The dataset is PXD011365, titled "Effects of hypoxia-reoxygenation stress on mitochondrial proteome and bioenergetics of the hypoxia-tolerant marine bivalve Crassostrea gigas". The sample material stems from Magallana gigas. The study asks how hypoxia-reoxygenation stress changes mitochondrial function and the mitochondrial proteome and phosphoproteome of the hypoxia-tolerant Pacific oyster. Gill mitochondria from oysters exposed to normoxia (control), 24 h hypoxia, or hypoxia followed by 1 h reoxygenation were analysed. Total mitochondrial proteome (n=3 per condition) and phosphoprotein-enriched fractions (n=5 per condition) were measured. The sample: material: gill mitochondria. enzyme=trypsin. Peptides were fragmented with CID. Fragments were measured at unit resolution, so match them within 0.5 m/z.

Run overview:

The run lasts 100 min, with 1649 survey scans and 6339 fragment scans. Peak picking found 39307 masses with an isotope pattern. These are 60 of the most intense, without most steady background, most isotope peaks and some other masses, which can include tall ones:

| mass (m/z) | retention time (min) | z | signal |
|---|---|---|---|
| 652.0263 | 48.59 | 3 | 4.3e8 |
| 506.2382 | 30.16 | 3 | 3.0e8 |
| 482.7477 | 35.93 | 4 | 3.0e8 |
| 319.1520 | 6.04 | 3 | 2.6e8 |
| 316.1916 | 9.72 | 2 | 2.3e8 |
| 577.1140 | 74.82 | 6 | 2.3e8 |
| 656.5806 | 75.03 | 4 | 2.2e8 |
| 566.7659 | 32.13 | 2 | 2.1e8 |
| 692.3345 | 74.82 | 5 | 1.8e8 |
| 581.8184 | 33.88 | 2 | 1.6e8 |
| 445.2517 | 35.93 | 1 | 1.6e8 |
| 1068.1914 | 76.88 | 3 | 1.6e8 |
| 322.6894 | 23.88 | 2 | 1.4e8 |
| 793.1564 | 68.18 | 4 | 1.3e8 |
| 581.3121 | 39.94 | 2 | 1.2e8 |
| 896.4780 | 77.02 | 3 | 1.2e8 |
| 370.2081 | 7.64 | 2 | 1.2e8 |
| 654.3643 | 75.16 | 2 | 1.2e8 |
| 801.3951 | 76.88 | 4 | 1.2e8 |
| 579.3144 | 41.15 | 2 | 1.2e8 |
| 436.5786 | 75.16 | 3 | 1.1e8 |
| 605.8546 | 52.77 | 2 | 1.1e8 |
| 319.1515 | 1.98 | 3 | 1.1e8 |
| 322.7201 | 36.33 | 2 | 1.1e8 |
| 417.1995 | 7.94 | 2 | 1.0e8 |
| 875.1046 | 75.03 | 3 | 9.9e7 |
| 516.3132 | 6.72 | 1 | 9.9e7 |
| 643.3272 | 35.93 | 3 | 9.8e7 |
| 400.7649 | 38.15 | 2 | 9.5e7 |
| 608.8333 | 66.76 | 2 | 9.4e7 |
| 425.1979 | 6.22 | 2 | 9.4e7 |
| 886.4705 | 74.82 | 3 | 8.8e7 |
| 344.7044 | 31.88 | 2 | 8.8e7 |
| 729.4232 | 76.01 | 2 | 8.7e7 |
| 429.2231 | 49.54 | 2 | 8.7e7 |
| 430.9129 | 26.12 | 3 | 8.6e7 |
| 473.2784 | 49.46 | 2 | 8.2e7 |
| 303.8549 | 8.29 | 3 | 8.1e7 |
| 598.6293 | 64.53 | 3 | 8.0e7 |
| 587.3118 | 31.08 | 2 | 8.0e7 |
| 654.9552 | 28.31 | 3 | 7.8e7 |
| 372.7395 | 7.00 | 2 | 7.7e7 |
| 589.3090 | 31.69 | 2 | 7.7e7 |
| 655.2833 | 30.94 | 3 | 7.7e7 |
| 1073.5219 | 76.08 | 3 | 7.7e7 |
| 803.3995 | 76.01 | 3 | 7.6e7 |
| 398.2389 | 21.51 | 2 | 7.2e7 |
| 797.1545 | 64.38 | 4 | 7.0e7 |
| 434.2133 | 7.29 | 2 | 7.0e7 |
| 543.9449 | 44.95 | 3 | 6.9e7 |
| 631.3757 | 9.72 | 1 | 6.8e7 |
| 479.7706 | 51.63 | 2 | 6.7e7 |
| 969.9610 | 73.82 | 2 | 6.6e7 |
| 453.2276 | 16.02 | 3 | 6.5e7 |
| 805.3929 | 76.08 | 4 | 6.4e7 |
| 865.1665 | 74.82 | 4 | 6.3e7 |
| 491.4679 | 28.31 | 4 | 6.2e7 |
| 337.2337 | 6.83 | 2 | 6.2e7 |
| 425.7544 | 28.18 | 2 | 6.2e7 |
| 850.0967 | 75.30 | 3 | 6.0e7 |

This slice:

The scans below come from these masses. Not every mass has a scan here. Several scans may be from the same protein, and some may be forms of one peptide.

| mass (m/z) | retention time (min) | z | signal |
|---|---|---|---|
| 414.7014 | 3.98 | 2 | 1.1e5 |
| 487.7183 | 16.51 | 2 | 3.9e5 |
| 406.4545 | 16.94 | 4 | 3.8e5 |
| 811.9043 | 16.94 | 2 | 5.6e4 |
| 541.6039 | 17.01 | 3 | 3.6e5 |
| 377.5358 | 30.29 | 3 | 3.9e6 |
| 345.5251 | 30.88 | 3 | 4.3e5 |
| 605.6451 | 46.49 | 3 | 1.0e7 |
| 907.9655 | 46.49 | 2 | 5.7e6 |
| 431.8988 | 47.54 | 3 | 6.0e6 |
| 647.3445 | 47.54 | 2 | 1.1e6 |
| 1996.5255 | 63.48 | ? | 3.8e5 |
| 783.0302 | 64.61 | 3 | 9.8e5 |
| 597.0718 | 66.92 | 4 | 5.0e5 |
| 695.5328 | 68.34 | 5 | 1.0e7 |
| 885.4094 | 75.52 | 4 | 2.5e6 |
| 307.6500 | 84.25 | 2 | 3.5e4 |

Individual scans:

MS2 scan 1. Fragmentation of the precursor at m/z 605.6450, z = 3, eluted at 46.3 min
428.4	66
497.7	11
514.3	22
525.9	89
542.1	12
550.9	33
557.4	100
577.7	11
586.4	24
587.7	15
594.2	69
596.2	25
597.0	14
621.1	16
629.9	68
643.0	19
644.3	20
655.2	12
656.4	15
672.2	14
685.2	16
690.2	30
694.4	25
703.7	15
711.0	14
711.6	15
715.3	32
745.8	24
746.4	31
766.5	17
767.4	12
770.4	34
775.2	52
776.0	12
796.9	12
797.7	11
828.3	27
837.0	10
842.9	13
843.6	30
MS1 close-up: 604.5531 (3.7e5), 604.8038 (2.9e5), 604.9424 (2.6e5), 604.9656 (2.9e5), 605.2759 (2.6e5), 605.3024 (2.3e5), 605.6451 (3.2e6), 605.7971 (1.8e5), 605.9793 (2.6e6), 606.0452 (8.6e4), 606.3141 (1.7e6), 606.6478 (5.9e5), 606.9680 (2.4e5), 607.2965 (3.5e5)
Proposed sequence: AAADTTLASATANVEPVGR
Estimated confidence: probable
Matched peaks:
428.4	66	y4
497.7	11	?
514.3	22	?
525.9	89	?
542.1	12	?
550.9	33	y11^2+
557.4	100	y5
577.7	11	?
586.4	24	y12^2+
587.7	15	?
594.2	69	?
596.2	25	?
597.0	14	?
621.1	16	?
629.9	68	b14^2+
643.0	19	y13^2+
644.3	20	b7
655.2	12	?
656.4	15	y6
672.2	14	?
685.2	16	?
690.2	30	?
694.4	25	b15^2+
703.7	15	?
711.0	14	?
711.6	15	?
715.3	32	b8
745.8	24	?
746.4	31	?
766.5	17	?
767.4	12	?
770.4	34	y7
775.2	52	?
776.0	12	?
796.9	12	?
797.7	11	?
828.3	27	?
837.0	10	y17^2+
842.9	13	?
843.6	30	?

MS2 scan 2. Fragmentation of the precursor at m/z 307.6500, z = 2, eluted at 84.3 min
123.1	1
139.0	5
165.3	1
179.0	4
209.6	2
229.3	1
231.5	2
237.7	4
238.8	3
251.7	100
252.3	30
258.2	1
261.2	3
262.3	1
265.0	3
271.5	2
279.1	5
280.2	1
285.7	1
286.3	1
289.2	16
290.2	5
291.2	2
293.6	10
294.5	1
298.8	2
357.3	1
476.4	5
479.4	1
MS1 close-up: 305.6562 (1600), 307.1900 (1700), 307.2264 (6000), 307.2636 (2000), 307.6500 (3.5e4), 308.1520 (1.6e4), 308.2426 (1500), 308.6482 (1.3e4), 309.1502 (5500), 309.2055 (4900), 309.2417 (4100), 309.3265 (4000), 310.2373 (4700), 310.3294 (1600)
Proposed sequence: no reliable match

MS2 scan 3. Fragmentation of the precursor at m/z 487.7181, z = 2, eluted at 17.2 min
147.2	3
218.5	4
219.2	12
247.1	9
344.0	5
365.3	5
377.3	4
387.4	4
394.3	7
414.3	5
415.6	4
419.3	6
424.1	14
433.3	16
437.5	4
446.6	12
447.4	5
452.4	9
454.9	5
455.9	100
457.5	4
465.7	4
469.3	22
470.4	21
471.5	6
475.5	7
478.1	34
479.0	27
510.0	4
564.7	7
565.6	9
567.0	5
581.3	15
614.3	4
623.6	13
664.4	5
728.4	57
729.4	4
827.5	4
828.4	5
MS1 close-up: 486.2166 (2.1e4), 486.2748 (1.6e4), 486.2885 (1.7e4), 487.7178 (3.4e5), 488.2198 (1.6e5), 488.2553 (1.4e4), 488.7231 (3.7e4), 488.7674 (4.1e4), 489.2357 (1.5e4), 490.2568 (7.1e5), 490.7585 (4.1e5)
Proposed sequence: M[Oxidation]VM[Oxidation]ESFAK
Estimated confidence: confident
Matched peaks:
147.2	3	y1
218.5	4	?
219.2	12	a2
247.1	9	b2
344.0	5	?
365.3	5	y3
377.3	4	?
387.4	4	?
394.3	7	b3
414.3	5	y7^2+
415.6	4	?
419.3	6	?
424.1	14	?
433.3	16	?
437.5	4	?
446.6	12	?
447.4	5	?
452.4	9	y4
454.9	5	?
455.9	100	?
457.5	4	?
465.7	4	?
469.3	22	?
470.4	21	?
471.5	6	?
475.5	7	?
478.1	34	?
479.0	27	?
510.0	4	?
564.7	7	?
565.6	9	?
567.0	5	?
581.3	15	y5
614.3	4	?
623.6	13	?
664.4	5	?
728.4	57	y6
729.4	4	?
827.5	4	y7
828.4	5	b7

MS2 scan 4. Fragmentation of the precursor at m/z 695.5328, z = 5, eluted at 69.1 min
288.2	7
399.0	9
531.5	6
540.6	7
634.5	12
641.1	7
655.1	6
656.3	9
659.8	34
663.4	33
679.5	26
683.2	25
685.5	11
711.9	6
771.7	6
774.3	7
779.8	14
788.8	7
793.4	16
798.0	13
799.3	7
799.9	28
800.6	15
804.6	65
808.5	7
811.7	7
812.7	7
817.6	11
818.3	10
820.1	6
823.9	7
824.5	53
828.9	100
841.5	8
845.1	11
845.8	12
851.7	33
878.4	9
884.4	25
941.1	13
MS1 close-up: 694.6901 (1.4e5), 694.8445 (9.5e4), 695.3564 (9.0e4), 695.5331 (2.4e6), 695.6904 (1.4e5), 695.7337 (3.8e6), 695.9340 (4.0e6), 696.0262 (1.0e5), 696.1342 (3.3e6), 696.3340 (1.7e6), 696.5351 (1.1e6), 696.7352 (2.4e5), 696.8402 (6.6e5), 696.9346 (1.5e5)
Proposed sequence: no peptide assigned

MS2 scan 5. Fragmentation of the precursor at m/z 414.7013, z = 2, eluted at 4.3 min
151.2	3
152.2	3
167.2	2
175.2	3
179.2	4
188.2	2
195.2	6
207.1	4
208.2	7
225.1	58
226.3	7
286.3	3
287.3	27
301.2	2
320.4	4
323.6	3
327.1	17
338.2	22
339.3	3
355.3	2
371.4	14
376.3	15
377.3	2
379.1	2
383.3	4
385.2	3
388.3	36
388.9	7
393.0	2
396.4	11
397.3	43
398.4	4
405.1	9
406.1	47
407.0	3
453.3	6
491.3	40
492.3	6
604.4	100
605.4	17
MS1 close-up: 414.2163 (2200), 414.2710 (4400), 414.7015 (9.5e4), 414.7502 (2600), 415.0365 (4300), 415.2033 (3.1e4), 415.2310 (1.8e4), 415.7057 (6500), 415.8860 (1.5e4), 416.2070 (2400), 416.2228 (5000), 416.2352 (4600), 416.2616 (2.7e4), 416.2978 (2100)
Proposed sequence: SHLDSNR
Estimated confidence: confident
Matched peaks:
151.2	3	?
152.2	3	?
167.2	2	?
175.2	3	y1
179.2	4	?
188.2	2	?
195.2	6	?
207.1	4	b2-H2O
208.2	7	?
225.1	58	b2
226.3	7	?
286.3	3	?
287.3	27	?
301.2	2	?
320.4	4	?
323.6	3	?
327.1	17	?
338.2	22	b3
339.3	3	?
355.3	2	?
371.4	14	y6^2+
376.3	15	y3
377.3	2	y3 iso1
379.1	2	?
383.3	4	?
385.2	3	?
388.3	36	?
388.9	7	?
393.0	2	?
396.4	11	?
397.3	43	?
398.4	4	?
405.1	9	?
406.1	47	prec-H2O^2+
407.0	3	?
453.3	6	b4
491.3	40	y4
492.3	6	y4 iso1
604.4	100	y5
605.4	17	y5 iso1

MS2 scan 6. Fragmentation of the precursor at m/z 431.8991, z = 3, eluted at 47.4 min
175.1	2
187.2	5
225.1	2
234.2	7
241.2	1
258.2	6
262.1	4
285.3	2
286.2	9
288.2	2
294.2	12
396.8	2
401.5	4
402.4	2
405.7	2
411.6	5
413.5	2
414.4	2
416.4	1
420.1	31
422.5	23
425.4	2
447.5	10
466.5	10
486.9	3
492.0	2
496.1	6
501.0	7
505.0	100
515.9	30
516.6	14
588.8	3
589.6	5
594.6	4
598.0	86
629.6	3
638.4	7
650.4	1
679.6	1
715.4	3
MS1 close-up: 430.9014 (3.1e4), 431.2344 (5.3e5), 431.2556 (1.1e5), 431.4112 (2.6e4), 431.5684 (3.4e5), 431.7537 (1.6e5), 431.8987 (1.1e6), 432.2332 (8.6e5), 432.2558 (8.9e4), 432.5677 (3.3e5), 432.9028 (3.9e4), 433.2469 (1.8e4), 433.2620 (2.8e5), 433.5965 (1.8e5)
Proposed sequence: VWDTIQKEFK
Estimated confidence: confident
Matched peaks:
175.1	2	?
187.2	5	?
225.1	2	?
234.2	7	?
241.2	1	?
258.2	6	a2
262.1	4	?
285.3	2	?
286.2	9	b2
288.2	2	?
294.2	12	y2
396.8	2	y6^2+
401.5	4	?
402.4	2	?
405.7	2	?
411.6	5	?
413.5	2	?
414.4	2	?
416.4	1	?
420.1	31	?
422.5	23	?
425.4	2	?
447.5	10	y7^2+
466.5	10	?
486.9	3	?
492.0	2	?
496.1	6	?
501.0	7	b8^2+
505.0	100	y8^2+
515.9	30	?
516.6	14	?
588.8	3	y9-H2O^2+
589.6	5	?
594.6	4	?
598.0	86	y9^2+
629.6	3	?
638.4	7	?
650.4	1	?
679.6	1	?
715.4	3	?

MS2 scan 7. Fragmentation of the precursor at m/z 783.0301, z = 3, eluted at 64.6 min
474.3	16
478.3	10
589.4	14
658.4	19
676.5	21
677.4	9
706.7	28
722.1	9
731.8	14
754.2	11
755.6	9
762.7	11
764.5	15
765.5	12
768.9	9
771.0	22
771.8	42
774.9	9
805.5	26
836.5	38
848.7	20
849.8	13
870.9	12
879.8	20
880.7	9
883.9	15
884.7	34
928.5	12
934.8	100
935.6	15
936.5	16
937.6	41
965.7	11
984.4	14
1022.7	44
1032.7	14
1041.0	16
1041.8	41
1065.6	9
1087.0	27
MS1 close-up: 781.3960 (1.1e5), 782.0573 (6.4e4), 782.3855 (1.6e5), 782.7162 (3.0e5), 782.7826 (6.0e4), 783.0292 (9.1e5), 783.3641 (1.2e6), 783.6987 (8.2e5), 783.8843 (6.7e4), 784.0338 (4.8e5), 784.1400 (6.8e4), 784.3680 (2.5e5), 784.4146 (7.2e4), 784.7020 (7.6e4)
Proposed sequence: YVHPLTEEAIEEMESDGIER
Estimated confidence: confident
Matched peaks:
474.3	16	y4
478.3	10	?
589.4	14	y5
658.4	19	y6-H2O
676.5	21	y6
677.4	9	y6 iso1
706.7	28	b12^2+
722.1	9	?
731.8	14	?
754.2	11	?
755.6	9	?
762.7	11	?
764.5	15	?
765.5	12	?
768.9	9	?
771.0	22	?
771.8	42	b13^2+
774.9	9	?
805.5	26	y7
836.5	38	b14^2+
848.7	20	?
849.8	13	?
870.9	12	?
879.8	20	?
880.7	9	?
883.9	15	?
884.7	34	?
928.5	12	?
934.8	100	?
935.6	15	?
936.5	16	y8
937.6	41	b16^2+
965.7	11	?
984.4	14	?
1022.7	44	b18^2+
1032.7	14	?
1041.0	16	?
1041.8	41	?
1065.6	9	y9
1087.0	27	b19^2+

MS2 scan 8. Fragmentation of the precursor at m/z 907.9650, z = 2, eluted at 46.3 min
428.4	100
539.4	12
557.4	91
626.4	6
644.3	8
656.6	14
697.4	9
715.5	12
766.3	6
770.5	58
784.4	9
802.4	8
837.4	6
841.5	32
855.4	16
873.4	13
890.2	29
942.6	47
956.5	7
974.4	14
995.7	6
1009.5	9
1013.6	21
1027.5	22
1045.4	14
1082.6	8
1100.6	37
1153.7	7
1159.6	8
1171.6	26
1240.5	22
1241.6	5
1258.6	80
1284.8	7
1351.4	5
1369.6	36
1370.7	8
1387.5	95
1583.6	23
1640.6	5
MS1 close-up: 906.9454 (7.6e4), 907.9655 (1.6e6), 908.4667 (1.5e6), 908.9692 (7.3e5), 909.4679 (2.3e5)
The same neutral mass as scan 1, in a different charge state and at about the same time. The peaks in common include that scan's b7, b8, y4, y5, y6, y7 and y17^2+.
Proposed sequence: AAADTTLASATANVEPVGR
Estimated confidence: confident
Matched peaks:
428.4	100	y4
539.4	12	y5-H2O
557.4	91	y5
626.4	6	b7-H2O
644.3	8	b7
656.6	14	y6
697.4	9	b8-H2O
715.5	12	b8
766.3	6	?
770.5	58	y7
784.4	9	b9-H2O
802.4	8	b9
837.4	6	y17^2+
841.5	32	y8
855.4	16	b10-H2O
873.4	13	b10
890.2	29	?
942.6	47	y9
956.5	7	b11-H2O
974.4	14	b11
995.7	6	y10-H2O
1009.5	9	?
1013.6	21	y10
1027.5	22	b12-H2O
1045.4	14	b12
1082.6	8	y11-H2O
1100.6	37	y11
1153.7	7	y12-H2O
1159.6	8	b13
1171.6	26	y12
1240.5	22	b14-H2O
1241.6	5	?
1258.6	80	b14
1284.8	7	y13
1351.4	5	?
1369.6	36	?
1370.7	8	?
1387.5	95	b15
1583.6	23	?
1640.6	5	?

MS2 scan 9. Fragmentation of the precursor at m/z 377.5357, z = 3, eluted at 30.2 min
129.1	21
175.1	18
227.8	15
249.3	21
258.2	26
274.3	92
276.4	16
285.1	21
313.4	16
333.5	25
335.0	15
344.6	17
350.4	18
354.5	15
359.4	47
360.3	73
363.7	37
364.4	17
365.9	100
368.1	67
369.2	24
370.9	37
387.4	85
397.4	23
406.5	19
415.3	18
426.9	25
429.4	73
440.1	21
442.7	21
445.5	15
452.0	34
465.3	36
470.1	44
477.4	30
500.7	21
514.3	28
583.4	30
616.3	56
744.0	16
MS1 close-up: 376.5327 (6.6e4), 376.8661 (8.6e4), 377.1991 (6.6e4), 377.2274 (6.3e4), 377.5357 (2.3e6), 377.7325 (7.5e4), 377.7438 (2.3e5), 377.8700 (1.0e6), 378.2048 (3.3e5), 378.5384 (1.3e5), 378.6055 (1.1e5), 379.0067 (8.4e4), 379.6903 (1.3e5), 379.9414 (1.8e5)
Proposed sequence: unassigned

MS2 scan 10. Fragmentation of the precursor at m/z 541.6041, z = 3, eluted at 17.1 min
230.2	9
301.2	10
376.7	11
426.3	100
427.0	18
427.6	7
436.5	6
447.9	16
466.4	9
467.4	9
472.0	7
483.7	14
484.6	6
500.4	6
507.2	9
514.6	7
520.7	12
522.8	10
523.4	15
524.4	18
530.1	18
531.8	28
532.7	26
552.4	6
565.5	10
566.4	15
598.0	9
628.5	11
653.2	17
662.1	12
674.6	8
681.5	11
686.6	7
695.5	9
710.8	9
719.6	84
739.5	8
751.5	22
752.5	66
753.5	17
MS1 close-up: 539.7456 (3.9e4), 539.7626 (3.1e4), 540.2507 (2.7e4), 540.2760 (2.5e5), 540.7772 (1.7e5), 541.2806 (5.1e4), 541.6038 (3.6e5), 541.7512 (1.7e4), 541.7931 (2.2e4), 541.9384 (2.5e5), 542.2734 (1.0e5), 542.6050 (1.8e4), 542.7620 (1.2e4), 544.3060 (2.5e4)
Proposed sequence: GKDQAKNEAEYIEK
Estimated confidence: confident
Matched peaks:
230.2	9	?
301.2	10	b3
376.7	11	?
426.3	100	?
427.0	18	?
427.6	7	?
436.5	6	b8^2+
447.9	16	?
466.4	9	?
467.4	9	?
472.0	7	b9^2+
483.7	14	?
484.6	6	?
500.4	6	b5
507.2	9	?
514.6	7	?
520.7	12	?
522.8	10	?
523.4	15	?
524.4	18	?
530.1	18	?
531.8	28	?
532.7	26	?
552.4	6	y4
565.5	10	?
566.4	15	?
598.0	9	y10^2+
628.5	11	b6
653.2	17	?
662.1	12	y11^2+
674.6	8	b12^2+
681.5	11	y5
686.6	7	?
695.5	9	?
710.8	9	?
719.6	84	y12^2+
739.5	8	?
751.5	22	?
752.5	66	y6
753.5	17	y6 iso1

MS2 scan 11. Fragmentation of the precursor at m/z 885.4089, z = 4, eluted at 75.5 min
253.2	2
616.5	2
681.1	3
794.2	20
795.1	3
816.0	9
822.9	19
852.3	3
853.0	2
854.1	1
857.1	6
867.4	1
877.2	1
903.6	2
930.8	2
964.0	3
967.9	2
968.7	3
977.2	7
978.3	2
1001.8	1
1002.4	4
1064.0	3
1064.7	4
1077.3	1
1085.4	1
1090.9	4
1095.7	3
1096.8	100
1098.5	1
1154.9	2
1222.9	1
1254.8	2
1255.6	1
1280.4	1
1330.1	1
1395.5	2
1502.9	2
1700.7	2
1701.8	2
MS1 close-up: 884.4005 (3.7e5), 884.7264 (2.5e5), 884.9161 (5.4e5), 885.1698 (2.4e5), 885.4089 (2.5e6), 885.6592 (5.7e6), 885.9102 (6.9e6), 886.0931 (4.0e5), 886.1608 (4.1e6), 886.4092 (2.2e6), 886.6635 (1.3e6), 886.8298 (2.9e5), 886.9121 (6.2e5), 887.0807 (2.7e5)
Proposed sequence: DHPWDVMVDLYFYRDPEEAEKEEQGAIEK
Estimated confidence: probable
Matched peaks:
253.2	2	?
616.5	2	?
681.1	3	y12^2+
794.2	20	y14^2+
795.1	3	?
816.0	9	?
822.9	19	?
852.3	3	?
853.0	2	?
854.1	1	?
857.1	6	?
867.4	1	?
877.2	1	?
903.6	2	?
930.8	2	y23^3+
964.0	3	?
967.9	2	?
968.7	3	?
977.2	7	b15^2+
978.3	2	?
1001.8	1	?
1002.4	4	?
1064.0	3	y26^3+
1064.7	4	?
1077.3	1	?
1085.4	1	?
1090.9	4	?
1095.7	3	b9
1096.8	100	?
1098.5	1	?
1154.9	2	?
1222.9	1	?
1254.8	2	?
1255.6	1	?
1280.4	1	?
1330.1	1	?
1395.5	2	?
1502.9	2	?
1700.7	2	?
1701.8	2	?

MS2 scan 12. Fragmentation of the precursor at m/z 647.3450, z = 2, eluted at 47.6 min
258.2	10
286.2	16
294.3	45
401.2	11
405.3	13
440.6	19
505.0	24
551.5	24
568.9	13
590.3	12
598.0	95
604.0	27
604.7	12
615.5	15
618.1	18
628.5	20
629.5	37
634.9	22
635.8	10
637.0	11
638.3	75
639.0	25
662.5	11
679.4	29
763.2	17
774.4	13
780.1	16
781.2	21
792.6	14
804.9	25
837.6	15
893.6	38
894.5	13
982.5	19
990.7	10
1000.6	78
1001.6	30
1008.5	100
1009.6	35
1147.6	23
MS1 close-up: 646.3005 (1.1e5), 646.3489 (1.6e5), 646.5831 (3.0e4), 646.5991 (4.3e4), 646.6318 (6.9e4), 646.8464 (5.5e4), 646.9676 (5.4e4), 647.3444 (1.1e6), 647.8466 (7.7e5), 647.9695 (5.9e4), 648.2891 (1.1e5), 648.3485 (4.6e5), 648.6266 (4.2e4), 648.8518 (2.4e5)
The same neutral mass as scan 6, at another charge and at about the same time. The peaks in common include that scan's b2, y2, y8^2+ and y9^2+.
Proposed sequence: VWDTIQKEFK
Estimated confidence: confident
Matched peaks:
258.2	10	a2
286.2	16	b2
294.3	45	y2
401.2	11	b3
405.3	13	y3-H2O
440.6	19	?
505.0	24	y8^2+
551.5	24	y4
568.9	13	?
590.3	12	?
598.0	95	y9^2+
604.0	27	?
604.7	12	?
615.5	15	b5
618.1	18	?
628.5	20	?
629.5	37	?
634.9	22	?
635.8	10	?
637.0	11	?
638.3	75	prec-H2O^2+
639.0	25	?
662.5	11	?
679.4	29	y5
763.2	17	?
774.4	13	?
780.1	16	?
781.2	21	?
792.6	14	y6
804.9	25	?
837.6	15	?
893.6	38	y7
894.5	13	y7 iso1
982.5	19	b8-H2O
990.7	10	?
1000.6	78	b8
1001.6	30	b8 iso1
1008.5	100	y8
1009.6	35	y8 iso1
1147.6	23	b9

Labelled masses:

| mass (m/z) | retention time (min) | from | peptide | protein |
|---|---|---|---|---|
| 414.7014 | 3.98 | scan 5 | SHLDSNR | Ferrochelatase (A0A8W8P4L2) |
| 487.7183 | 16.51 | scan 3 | M[Oxidation]VM[Oxidation]ESFAK | 2-oxoisovalerate dehydrogenase subunit alpha (K1S4J4) |
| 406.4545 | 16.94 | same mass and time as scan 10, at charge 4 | GKDQAKNEAEYIEK | Propionyl-CoA carboxylase beta chain, mitochondrial (K1RNB5) |
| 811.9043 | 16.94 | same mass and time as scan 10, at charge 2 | GKDQAKNEAEYIEK | Propionyl-CoA carboxylase beta chain, mitochondrial (K1RNB5) |
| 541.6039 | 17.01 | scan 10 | GKDQAKNEAEYIEK | Propionyl-CoA carboxylase beta chain, mitochondrial (K1RNB5) |
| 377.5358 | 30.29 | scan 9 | unknown | - |
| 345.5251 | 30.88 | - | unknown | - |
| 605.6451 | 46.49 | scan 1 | AAADTTLASATANVEPVGR | Guanine nucleotide-binding protein subunit beta (K1PWZ3) |
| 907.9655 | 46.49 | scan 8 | AAADTTLASATANVEPVGR | Guanine nucleotide-binding protein subunit beta (K1PWZ3) |
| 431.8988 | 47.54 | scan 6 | VWDTIQKEFK | Tetraspanin (K1QBC6) |
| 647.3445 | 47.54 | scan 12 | VWDTIQKEFK | Tetraspanin (K1QBC6) |
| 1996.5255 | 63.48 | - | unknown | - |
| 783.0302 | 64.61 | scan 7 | YVHPLTEEAIEEMESDGIER | Ferrochelatase (A0A8W8P4L2) |
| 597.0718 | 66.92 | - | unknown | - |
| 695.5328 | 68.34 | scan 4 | unknown | - |
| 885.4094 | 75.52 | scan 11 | DHPWDVMVDLYFYRDPEEAEKEEQGAIEK | Small ribosomal subunit protein uS2 (K1R4D4) |
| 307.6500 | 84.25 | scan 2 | unknown | - |

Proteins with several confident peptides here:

- Scans 5 and 7: 2 peptides of Ferrochelatase (A0A8W8P4L2, Magallana gigas). These scans cover residues 146-165 and 367-373 of its 425 residues.